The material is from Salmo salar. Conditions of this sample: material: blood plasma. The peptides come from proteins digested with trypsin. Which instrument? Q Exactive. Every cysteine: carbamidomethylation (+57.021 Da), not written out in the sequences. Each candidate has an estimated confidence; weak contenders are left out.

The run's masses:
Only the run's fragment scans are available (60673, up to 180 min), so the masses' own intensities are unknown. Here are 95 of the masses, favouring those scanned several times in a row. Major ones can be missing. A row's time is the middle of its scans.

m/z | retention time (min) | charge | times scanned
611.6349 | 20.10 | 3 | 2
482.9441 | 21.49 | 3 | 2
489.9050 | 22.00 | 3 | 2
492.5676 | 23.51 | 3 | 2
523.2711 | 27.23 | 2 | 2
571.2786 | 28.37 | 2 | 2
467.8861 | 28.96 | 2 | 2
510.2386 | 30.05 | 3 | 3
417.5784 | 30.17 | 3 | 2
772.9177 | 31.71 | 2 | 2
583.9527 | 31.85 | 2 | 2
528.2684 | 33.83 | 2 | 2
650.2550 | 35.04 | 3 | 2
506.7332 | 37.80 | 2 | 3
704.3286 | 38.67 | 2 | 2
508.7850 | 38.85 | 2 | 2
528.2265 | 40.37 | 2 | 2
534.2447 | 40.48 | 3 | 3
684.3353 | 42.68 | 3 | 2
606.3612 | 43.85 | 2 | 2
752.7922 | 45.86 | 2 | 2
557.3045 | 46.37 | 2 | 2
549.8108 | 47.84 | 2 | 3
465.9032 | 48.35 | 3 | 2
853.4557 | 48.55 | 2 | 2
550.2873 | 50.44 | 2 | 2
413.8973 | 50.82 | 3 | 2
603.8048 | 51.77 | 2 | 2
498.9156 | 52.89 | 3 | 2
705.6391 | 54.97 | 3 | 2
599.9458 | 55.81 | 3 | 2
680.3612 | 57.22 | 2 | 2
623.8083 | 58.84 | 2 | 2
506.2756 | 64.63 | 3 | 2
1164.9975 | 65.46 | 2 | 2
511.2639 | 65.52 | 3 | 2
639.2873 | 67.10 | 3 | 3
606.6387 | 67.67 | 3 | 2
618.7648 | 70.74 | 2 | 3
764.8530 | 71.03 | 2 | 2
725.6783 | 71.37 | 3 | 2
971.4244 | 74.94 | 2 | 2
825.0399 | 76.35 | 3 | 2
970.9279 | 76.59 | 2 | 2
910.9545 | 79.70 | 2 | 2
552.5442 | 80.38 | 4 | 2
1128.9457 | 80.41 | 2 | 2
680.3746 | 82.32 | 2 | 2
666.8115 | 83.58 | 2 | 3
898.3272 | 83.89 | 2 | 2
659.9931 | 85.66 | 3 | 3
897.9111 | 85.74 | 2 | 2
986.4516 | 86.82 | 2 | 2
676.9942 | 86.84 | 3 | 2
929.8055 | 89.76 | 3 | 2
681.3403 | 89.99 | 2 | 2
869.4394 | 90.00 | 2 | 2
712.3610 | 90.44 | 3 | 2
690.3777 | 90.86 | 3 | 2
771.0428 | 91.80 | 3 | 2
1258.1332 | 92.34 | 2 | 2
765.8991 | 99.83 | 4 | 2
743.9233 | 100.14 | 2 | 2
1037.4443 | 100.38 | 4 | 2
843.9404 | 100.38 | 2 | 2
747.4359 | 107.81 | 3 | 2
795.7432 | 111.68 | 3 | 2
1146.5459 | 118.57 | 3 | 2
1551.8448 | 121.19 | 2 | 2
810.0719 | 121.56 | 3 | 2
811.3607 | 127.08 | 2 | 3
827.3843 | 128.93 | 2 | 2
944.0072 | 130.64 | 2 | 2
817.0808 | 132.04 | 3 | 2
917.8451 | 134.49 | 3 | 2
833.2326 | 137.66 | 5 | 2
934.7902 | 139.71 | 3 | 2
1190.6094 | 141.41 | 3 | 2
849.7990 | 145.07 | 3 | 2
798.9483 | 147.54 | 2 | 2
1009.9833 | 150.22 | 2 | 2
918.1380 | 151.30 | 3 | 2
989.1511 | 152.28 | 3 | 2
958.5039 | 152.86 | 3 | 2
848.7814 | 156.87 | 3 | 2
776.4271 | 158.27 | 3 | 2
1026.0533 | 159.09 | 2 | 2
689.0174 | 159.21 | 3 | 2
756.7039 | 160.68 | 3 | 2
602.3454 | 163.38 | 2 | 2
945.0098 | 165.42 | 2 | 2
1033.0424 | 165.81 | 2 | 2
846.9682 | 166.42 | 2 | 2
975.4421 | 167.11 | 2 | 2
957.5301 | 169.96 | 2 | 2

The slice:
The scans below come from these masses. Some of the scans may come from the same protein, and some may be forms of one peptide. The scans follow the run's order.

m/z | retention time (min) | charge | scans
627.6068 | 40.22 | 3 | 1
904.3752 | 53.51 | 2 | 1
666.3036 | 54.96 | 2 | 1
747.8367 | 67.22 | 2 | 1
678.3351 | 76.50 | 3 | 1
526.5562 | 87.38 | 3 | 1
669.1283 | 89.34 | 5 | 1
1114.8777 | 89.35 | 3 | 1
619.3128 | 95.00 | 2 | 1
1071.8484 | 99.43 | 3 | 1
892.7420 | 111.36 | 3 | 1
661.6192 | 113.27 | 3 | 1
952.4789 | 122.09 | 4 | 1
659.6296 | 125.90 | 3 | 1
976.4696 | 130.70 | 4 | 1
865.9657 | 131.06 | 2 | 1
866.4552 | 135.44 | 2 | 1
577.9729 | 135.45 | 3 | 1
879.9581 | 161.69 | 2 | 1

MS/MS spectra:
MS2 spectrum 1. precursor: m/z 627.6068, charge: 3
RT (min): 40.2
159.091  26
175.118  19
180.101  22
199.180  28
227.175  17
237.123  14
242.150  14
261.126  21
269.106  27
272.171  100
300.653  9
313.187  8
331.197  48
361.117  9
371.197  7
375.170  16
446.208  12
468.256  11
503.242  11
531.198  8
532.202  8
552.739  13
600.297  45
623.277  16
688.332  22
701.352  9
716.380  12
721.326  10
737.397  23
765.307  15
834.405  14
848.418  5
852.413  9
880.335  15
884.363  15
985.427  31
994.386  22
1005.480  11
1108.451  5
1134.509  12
Best hit: TYDRDNDNWTPGDPSK
Reliability: 0.90
Protein: Fibrinogen beta chain (LOC106578170, A0A1S3NAJ7)
Identified fragments: 331.197 y3, 600.297 y6, 159.091 imm. W, 994.386 b8, 880.335 b7, 765.307 b6, 237.123 a2, 503.242 y5, 300.653 y6 2+, 701.352 y7, 313.187 y3-H2O

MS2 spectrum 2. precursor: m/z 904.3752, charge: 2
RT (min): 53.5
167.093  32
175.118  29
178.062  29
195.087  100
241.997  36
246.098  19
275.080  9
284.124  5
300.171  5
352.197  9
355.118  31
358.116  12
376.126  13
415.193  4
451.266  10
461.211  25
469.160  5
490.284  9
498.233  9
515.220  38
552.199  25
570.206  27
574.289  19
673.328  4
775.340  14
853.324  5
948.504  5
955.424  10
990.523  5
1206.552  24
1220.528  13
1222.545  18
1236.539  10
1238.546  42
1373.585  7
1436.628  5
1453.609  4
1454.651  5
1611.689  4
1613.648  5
Best hit: GHCNTPGEYW(+31.99)LGNDR
Reliability: 0.90
Protein: Fibrinogen beta chain (LOC106578170, A0A1S3NAJ7)
Identified fragments: 195.087 b2, 1238.546 y10, 167.093 a2, 355.118 b3, 175.118 y1, 570.206 b5, 552.199 b5-H2O, 461.211 y4, 574.289 y5, 775.340 y6-NH3, 376.126 CNT internal, 1220.528 y10-H2O, 358.116 CNT-H2O internal, 955.424 y7, 275.080 CN internal, 1613.648 y13, 284.124 PGE internal, 469.160 b4, 853.324 b8

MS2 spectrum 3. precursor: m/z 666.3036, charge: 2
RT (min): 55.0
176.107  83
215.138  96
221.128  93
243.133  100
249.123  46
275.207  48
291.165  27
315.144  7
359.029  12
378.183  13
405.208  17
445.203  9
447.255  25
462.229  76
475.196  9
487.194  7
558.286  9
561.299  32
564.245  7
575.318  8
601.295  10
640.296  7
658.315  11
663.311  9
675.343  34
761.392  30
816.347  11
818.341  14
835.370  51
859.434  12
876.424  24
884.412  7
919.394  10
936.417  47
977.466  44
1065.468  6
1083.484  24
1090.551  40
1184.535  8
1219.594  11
Best hit: FTFTCNVGNSGK
Reliability: 0.99
Protein: Cerebellin-2 (LOC123727253, A0ABM3CYA5)
Identified fragments: 221.128 a2, 462.229 y5, 835.370 y8, 936.417 y9, 249.123 b2, 675.343 y7, 561.299 y6, 291.165 y3, 1083.484 y10, 405.208 y4, 818.341 y8-NH3, 378.183 b3-H2O, 658.315 y7-NH3, 919.394 y9-NH3, 445.203 y5-NH3, 475.196 TCNV internal, 1184.535 y11, 1065.468 y10-H2O

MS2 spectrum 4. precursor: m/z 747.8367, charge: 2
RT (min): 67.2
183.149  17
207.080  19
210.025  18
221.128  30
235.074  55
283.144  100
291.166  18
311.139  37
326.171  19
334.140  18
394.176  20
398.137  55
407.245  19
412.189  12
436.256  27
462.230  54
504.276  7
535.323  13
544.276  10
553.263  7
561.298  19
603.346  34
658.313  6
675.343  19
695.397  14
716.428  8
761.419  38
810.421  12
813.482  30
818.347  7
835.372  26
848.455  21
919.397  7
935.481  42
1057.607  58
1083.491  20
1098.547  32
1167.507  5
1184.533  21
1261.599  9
Compared with scan 3, the neutral mass is about 163.07 Da heavier. The peaks in common include that scan's y3, y5, y6, y7, y8, y10 and y11. Shifted by that mass: that scan's b2 to 412.189 (b3 here).
Best hit: YFTFTCNVGNSGK
Reliability: 0.99
Protein: Cerebellin-2 (LOC123727253, A0ABM3CYA5)
Identified fragments: 283.144 a2, 462.230 y5, 311.139 b2, 835.372 y8, 1184.533 y11, 1083.491 y10, 394.176 b3-H2O, 675.343 y7, 561.298 y6, 291.166 y3, 412.189 b3, 544.276 y6-NH3, 818.347 y8-NH3, 919.397 y9-NH3, 658.313 y7-NH3, 1167.507 y11-NH3

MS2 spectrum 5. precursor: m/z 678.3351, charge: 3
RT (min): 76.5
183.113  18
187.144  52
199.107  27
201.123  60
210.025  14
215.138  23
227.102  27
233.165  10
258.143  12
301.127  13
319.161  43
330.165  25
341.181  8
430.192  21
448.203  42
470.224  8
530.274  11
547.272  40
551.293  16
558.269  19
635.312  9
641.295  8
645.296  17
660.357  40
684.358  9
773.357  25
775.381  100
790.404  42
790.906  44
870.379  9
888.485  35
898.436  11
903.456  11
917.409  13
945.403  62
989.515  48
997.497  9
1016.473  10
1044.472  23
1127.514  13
Best hit: SGIYHSGAN(+0.98)GVTLDLVEGDK
Reliability: 0.95
Protein: Cerebellin-2 (LOC123727253, A0ABM3CYA5)
Identified fragments: 775.381 y7, 945.403 b10, 201.123 VT internal, 187.144 TL-CO internal, 989.515 y9, 319.161 y3, 448.203 y4, 547.272 y5, 660.357 y6, 330.165 TLD internal, 773.357 b8, 1044.472 b11, 215.138 TL internal, 430.192 y4-H2O, 558.269 b5, 183.113 VT-H2O internal, 645.296 b6, 1127.514 b12-H2O, 917.409 a10, 301.127 YH internal, 258.143 b3, 530.274 a5, 1016.473 a11, 870.379 b9-H2O

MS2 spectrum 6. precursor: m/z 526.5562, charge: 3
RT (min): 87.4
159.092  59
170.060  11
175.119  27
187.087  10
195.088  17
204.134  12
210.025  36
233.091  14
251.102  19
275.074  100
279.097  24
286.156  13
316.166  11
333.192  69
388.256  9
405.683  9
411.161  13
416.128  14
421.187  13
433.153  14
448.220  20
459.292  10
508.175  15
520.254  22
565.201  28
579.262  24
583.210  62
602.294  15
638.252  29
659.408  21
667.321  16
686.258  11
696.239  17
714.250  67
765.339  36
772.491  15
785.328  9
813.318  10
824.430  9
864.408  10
Best hit: HGTDDGMVWMN(+0.98)WK
Reliability: 0.99
Protein: Fibrinogen beta chain (LOC106578170, A0A1S3NAJ7)
Identified fragments: 333.192 y2, 714.250 b7, 583.210 b6, 159.092 imm. W, 765.339 y5, 565.201 b6-H2O, 579.262 y4, 448.220 y3, 696.239 b7-H2O, 195.088 b2, 508.175 b5-H2O, 433.153 WMN(+0.98) internal, 411.161 b4, 286.156 VW internal, 316.166 y2-NH3, 686.258 a7, 864.408 y6, 813.318 b8, 785.328 a8

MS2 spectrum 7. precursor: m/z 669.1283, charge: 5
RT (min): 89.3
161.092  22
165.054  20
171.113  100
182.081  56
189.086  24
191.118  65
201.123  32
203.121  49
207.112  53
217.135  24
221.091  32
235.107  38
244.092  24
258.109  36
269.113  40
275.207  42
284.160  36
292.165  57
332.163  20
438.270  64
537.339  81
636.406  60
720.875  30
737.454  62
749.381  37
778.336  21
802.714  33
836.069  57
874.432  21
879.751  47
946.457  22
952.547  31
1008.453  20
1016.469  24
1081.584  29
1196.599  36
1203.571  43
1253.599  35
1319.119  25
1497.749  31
Best hit: VAFSTSLMVNDEHYHLGPFDENTTVVYKK
Reliability: 0.90
Protein: Cerebellin-2 (LOC123727253, A0ABM3CYA5)
Identified fragments: 171.113 b2, 537.339 y4, 438.270 y3, 737.454 y6, 636.406 y5, 292.165 YK internal, 207.112 FS-CO internal, 1203.571 y20 2+, 275.207 y2, 235.107 FS internal, 749.381 y13 2+, 802.714 y20 3+, 201.123 SL internal, 952.547 y8, 1497.749 y13, 720.875 y12 2+, 1081.584 y9, 244.092 EN internal, 189.086 ST internal, 161.092 ST-CO internal, 332.163 SLM internal

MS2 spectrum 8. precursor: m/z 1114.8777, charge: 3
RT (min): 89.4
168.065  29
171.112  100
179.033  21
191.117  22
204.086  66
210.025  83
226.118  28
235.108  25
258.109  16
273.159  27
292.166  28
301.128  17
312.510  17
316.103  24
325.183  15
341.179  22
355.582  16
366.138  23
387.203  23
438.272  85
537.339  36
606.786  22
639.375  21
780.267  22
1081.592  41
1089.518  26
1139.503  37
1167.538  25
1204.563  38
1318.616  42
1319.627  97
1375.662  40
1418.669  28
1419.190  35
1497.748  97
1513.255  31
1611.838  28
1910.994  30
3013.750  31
Best hit: VAFSTSLMVNDEHYHLGPFDENTTVVYKK as its M+1 isotope
Reliability: 0.90
Protein: Cerebellin-2 (LOC123727253, A0ABM3CYA5)
Identified fragments: 171.112 b2, 1497.748 y13, 438.272 y3, 1318.616 y22 2+, 1081.592 y9, 537.339 y4, 1910.994 y16, 1418.669 y24 2+, 387.203 b4-H2O

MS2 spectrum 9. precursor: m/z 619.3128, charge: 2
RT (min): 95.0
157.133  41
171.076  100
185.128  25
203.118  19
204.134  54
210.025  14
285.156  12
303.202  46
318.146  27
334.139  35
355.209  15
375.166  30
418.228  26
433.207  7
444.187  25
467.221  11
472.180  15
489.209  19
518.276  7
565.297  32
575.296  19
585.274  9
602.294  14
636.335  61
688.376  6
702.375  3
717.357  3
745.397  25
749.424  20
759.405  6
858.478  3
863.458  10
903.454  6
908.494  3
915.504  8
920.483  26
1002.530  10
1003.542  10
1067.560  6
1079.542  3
Best hit: (+26.02)-SGFGNIAFDVGK
Reliability: 0.85
Protein: Fibrinogen beta chain (LOC106578170, A0A1S3NAJ7)
Identified fragments: 171.076 b2, 636.335 y6, 204.134 y2, 303.202 y3, 157.133 IA-CO internal, 334.139 AFD internal, 565.297 y5, 375.166 b4, 318.146 b3, 418.228 y4, 920.483 y9, 185.128 IA internal, 749.424 y7, 489.209 b5, 472.180 b5-NH3, 602.294 b6, 285.156 GNI internal, 863.458 y8, 433.207 AFDV internal, 903.454 y9-NH3, 1067.560 y10

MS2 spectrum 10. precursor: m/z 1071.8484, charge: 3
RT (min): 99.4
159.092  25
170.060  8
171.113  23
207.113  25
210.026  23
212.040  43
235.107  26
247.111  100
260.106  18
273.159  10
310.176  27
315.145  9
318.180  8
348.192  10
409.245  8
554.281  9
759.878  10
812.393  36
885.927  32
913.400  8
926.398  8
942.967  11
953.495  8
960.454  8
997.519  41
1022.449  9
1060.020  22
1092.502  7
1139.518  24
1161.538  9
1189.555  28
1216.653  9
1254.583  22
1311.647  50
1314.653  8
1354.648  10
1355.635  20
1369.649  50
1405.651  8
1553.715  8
Against scan 7, the neutral mass is about 128.08 Da lighter. Shared peaks include scan 7's b2. Moved by the same mass, divided by the ion's charge: that scan's y9 to 953.495 (y8 here), y13 to 1369.649 (y12 here), y20 2+ to 1139.518 (y19 2+ here).
Best hit: VAFSTSLMVNDEHYHLGPFDENTTVVYK
Reliability: 0.90
Protein: Cerebellin-2 (LOC123727253, A0ABM3CYA5)
Identified fragments: 1369.649 y12, 310.176 y2, 1139.518 y19 2+, 171.113 b2, 1254.583 y21 2+, 1354.648 y23 2+, 318.180 b3, 953.495 y8, 960.454 y16 2+, 409.245 y3

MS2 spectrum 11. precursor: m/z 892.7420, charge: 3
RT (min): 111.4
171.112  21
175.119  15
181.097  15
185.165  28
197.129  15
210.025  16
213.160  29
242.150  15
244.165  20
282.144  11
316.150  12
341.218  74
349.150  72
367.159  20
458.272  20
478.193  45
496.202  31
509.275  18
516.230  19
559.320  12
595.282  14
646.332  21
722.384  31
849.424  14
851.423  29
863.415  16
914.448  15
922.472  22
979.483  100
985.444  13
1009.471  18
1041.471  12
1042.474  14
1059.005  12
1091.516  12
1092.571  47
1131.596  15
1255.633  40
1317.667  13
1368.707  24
Best hit: (-17.03)-QGPTEVLM(+15.99)EMEDWSGNKVHAQYK
Reliability: 0.50
Also possible: (-17.03)-QGPTEVLMEM(+15.99)EDWSGNKVHAQYK (0.40)
The doubt is over which residue is modified.
Protein: Fibrinogen beta chain (LOC106578170, A0A1S3NAJ7)
Identified fragments for the leading candidate: 349.150 b4-H2O, 478.193 b5-H2O, 496.202 b5, 646.332 y5, 367.159 b4, 1009.471 y17-CH4SO 2+, 509.275 y4, 1131.596 y10, 595.282 b6, 1317.667 y11, 1041.471 y17 2+

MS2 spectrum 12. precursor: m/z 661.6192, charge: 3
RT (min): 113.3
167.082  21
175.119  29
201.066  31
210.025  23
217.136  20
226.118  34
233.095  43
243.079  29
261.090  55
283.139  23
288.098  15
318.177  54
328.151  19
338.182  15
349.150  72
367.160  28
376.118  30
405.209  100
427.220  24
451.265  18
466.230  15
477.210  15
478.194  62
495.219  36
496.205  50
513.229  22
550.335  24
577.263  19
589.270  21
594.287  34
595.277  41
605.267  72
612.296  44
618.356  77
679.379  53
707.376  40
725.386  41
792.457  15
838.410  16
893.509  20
Best hit: QGPTEVLMEM(+31.99)EDWSGNK
Reliability: 0.30
Also possible: QGPTEVLMEMEDW(+31.99)SGNK (0.10)
The doubt is over which residue is modified.
Protein: Fibrinogen beta chain (LOC106578170, A0A1S3NAJ7), if the peptide is right
Identified fragments for the leading candidate: 405.209 y4, 318.177 y3, 496.205 b5-NH3, 612.296 b6, 595.277 b6-NH3, 725.386 b7, 707.376 b7-H2O, 495.219 b5-H2O, 594.287 b6-H2O, 367.160 b4-NH3, 427.220 PTEV internal, 283.139 b3, 513.229 b5, 328.151 PTE internal, 838.410 b8-H2O

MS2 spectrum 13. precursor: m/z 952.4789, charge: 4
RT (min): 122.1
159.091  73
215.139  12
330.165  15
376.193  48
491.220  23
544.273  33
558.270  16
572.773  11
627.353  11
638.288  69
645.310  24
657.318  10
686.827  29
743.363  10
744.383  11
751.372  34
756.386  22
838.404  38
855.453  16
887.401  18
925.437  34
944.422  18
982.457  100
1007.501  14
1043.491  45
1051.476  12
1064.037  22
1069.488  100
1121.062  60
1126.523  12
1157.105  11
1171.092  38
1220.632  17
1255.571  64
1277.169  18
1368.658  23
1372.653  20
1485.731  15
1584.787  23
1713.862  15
Best hit: SGIYHSGANGVTLDLVEGDKINVVLWSGSSIFDNSR
Reliability: 0.99
Protein: Cerebellin-2 (LOC123727253, A0ABM3CYA5)
Identified fragments: 982.457 y9, 1069.488 y10, 159.091 imm. W, 638.288 y5, 1255.571 y11, 1121.062 b22 2+, 376.193 y3, 1043.491 b11, 838.404 y7, 925.437 y8, 751.372 y6, 686.827 b14 2+, 1584.787 b16, 1368.658 y12, 491.220 y4, 1064.037 b21 2+, 1372.653 b14, 887.401 b9, 944.422 b10, 558.270 b5, 1485.731 b15, 330.165 TLD internal, 1007.501 b20 2+, 1126.523 b12-H2O, 1051.476 y10-H2O, 215.139 TL internal, 572.773 b12 2+, 743.363 b15 2+

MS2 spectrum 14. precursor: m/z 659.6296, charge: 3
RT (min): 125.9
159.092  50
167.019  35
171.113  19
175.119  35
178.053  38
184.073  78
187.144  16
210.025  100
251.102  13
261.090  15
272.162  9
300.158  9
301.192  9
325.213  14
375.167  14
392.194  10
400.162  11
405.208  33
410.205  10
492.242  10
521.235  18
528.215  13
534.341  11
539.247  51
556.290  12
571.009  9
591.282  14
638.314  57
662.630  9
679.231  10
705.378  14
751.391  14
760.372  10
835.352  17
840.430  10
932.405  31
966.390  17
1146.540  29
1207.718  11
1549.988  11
Best hit: (+26.02)-QGPTEVLMEMEDWSGNK
Reliability: 0.90
Protein: Fibrinogen beta chain (LOC106578170, A0A1S3NAJ7)
Identified fragments: 638.314 b6, 539.247 b5, 159.092 imm. W, 405.208 y4, 521.235 b5-H2O, 966.390 y8, 835.352 y7, 591.282 y5, 751.391 b7, 410.205 b4, 392.194 b4-H2O

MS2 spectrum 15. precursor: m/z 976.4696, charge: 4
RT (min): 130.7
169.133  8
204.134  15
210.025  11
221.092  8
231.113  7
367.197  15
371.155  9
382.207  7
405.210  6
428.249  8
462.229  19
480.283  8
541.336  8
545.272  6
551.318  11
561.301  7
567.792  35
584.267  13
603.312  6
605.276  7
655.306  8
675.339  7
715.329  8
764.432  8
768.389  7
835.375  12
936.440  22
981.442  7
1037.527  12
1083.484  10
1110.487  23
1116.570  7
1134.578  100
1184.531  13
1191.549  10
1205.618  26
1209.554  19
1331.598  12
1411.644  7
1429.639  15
Best hit: VITNIGEAYNPDTGVFTAPVGGAYYFTFTCNVGNSGK as its M+1 isotope
Reliability: 0.85
Protein: Cerebellin-2 (LOC123727253, A0ABM3CYA5)
Identified fragments: 462.229 y5, 204.134 y2, 584.267 y11-NH3 2+, 1184.531 y11, 835.375 y8, 1331.598 y12, 1083.484 y10, 371.155 PDTG internal, 428.249 b4, 541.336 b5, 382.207 PVGGA internal, 675.339 y7, 561.301 y6, 545.272 PVGGAY internal, 405.210 y4

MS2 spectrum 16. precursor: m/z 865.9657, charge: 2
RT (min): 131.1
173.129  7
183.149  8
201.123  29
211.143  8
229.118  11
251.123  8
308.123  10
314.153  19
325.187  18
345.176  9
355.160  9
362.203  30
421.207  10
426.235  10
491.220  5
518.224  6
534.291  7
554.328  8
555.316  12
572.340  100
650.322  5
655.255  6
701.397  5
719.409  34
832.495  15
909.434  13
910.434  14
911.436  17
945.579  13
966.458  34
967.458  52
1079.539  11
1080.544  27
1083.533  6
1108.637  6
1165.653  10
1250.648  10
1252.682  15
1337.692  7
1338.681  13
Best hit: ISMFSGYLLFPINTK
Reliability: 0.99
Protein: Cerebellin-2 (LOC123727253, A0ABM3CYA5)
Identified fragments: 572.340 y5, 719.409 y6, 362.203 y3, 201.123 b2, 314.153 b3-H2O, 325.187 PIN internal, 1252.682 y11, 832.495 y7, 945.579 y8, 555.316 y5-NH3, 426.235 PINT internal, 308.123 SGY internal, 1165.653 y10, 421.207 SGYL internal, 345.176 y3-NH3, 183.149 PI-CO internal, 554.328 y5-H2O, 211.143 PI internal, 173.129 a2, 1108.637 y9, 701.397 y6-H2O

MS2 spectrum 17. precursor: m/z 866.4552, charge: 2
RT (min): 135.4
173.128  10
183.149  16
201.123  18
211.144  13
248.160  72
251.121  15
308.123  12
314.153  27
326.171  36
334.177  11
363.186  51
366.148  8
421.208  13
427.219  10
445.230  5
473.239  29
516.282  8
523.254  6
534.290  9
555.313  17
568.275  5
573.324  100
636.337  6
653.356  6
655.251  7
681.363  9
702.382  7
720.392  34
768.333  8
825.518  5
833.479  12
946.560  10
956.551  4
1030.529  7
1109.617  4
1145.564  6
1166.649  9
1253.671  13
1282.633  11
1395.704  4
Compared with scan 16, this peptide measures about 0.98 Da heavier. Shared peaks include scan 16's b2. Moved by the same mass: that scan's y3 to 363.186, y5 to 573.324, y6 to 720.392, y7 to 833.479, y8 to 946.560.
Best hit: ISMFSGYLLFPIN(+0.98)TK
Reliability: 0.99
Protein: Cerebellin-2 (LOC123727253, A0ABM3CYA5)
Identified fragments: 573.324 y5, 248.160 y2, 363.186 y3, 326.171 PIN(+0.98) internal, 720.392 y6, 473.239 FPIN(+0.98) internal, 314.153 b3-H2O, 201.123 b2, 555.313 y9 2+, 183.149 PI-CO internal, 421.208 SGYL internal, 1253.671 y11, 211.144 PI internal, 833.479 y7, 308.123 SGY internal, 334.177 GYL internal, 173.128 a2, 946.560 y8, 427.219 PIN(+0.98)T internal, 1166.649 y10, 366.148 SMF internal, 768.333 b7-H2O, 702.382 y6-H2O, 1109.617 y9

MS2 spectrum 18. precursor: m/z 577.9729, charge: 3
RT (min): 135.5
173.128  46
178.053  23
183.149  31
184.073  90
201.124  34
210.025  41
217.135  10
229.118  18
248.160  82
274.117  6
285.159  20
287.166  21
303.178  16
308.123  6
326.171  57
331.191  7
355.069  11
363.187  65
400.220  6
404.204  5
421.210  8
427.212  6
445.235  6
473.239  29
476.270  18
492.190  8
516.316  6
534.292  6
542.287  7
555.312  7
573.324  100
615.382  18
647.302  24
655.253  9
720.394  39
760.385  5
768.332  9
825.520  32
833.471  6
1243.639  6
Same neutral mass as scan 17, in a different charge state and at about the same time. The peaks in common include scan 17's b2, y2, y3, y5, y6, y7 and y9 2+.
Best hit: ISMFSGYLLFPIN(+0.98)TK
Reliability: 0.99
Protein: Cerebellin-2 (LOC123727253, A0ABM3CYA5)
Identified fragments: 573.324 y5, 248.160 y2, 363.187 y3, 326.171 PIN(+0.98) internal, 173.128 a2, 720.394 y6, 201.124 b2, 473.239 FPIN(+0.98) internal, 287.166 y5 2+, 229.118 IN(+0.98) internal, 476.270 y4, 768.332 b7-H2O, 421.210 SGYL internal, 555.312 y9 2+, 308.123 SGY internal, 833.471 y7

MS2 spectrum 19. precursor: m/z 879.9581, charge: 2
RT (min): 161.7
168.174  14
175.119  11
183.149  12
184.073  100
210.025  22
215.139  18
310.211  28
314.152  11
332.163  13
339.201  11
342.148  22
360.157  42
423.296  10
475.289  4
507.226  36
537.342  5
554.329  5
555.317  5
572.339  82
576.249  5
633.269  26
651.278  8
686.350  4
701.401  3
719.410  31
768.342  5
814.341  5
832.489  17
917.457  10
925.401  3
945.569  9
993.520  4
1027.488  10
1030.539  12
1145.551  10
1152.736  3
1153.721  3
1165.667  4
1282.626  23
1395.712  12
Against scan 16, the neutral mass is about 27.98 Da heavier. The peaks in common include that scan's y5, y6, y7, y8 and y10.
Best hit: (+27.99)-ISMFSGYLLFPINTK
Reliability: 0.90
Protein: Cerebellin-2 (LOC123727253, A0ABM3CYA5)
Identified fragments: 572.339 y5, 360.157 b3, 507.226 b4, 719.410 y6, 633.269 b6-H2O, 342.148 b3-H2O, 832.489 y7, 332.163 a3, 945.569 y8, 651.278 b6, 576.249 b5-H2O, 555.317 y5-NH3, 814.341 b7, 554.329 y5-H2O, 475.289 y4, 1165.667 y10, 701.401 y6-H2O

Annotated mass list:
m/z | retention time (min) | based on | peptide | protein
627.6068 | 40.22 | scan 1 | TYDRDNDNWTPGDPSK | Fibrinogen beta chain (A0A1S3NAJ7)
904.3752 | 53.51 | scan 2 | GHCNTPGEYW(+31.99)LGNDR | Fibrinogen beta chain (A0A1S3NAJ7)
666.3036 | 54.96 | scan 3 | FTFTCNVGNSGK | Cerebellin-2 (A0ABM3CYA5)
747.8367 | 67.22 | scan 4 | YFTFTCNVGNSGK | Cerebellin-2 (A0ABM3CYA5)
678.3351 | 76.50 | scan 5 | SGIYHSGAN(+0.98)GVTLDLVEGDK | Cerebellin-2 (A0ABM3CYA5)
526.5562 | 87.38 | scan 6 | HGTDDGMVWMN(+0.98)WK | Fibrinogen beta chain (A0A1S3NAJ7)
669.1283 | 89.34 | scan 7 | VAFSTSLMVNDEHYHLGPFDENTTVVYKK | Cerebellin-2 (A0ABM3CYA5)
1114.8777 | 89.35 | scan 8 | VAFSTSLMVNDEHYHLGPFDENTTVVYKK as its M+1 isotope | Cerebellin-2 (A0ABM3CYA5)
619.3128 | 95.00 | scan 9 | (+26.02)-SGFGNIAFDVGK | Fibrinogen beta chain (A0A1S3NAJ7)
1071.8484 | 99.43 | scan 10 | VAFSTSLMVNDEHYHLGPFDENTTVVYK | Cerebellin-2 (A0ABM3CYA5)
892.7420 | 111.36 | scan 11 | (-17.03)-QGPTEVLM(+15.99)EMEDWSGNKVHAQYK (site uncertain) | Fibrinogen beta chain (A0A1S3NAJ7)
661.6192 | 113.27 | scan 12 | QGPTEVLMEM(+31.99)EDWSGNK (only a guess) | Fibrinogen beta chain (A0A1S3NAJ7), if the peptide is right
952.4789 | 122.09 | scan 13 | SGIYHSGANGVTLDLVEGDKINVVLWSGSSIFDNSR | Cerebellin-2 (A0ABM3CYA5)
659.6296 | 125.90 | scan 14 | (+26.02)-QGPTEVLMEMEDWSGNK | Fibrinogen beta chain (A0A1S3NAJ7)
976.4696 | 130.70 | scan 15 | VITNIGEAYNPDTGVFTAPVGGAYYFTFTCNVGNSGK as its M+1 isotope | Cerebellin-2 (A0ABM3CYA5)
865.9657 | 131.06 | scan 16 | ISMFSGYLLFPINTK | Cerebellin-2 (A0ABM3CYA5)
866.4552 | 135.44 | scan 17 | ISMFSGYLLFPIN(+0.98)TK | Cerebellin-2 (A0ABM3CYA5)
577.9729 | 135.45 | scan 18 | ISMFSGYLLFPIN(+0.98)TK | Cerebellin-2 (A0ABM3CYA5)
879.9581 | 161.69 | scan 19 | (+27.99)-ISMFSGYLLFPINTK | Cerebellin-2 (A0ABM3CYA5)

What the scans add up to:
- Scans 1, 2, 6, 9, 11 and 14: 6 peptides of Fibrinogen beta chain (LOC106578170, A0A1S3NAJ7). These scans cover residues 297-323, 330-352, 402-417 and 454-466 of its 486 residues. Scan 12 may belong here too.
- Scans 3, 4, 5, 7, 8, 10, 13, 15, 16, 17, 18 and 19: 8 peptides of Cerebellin-2 (LOC123727253, A0ABM3CYA5). These scans cover residues 91-156 and 179-229 of its 229 residues.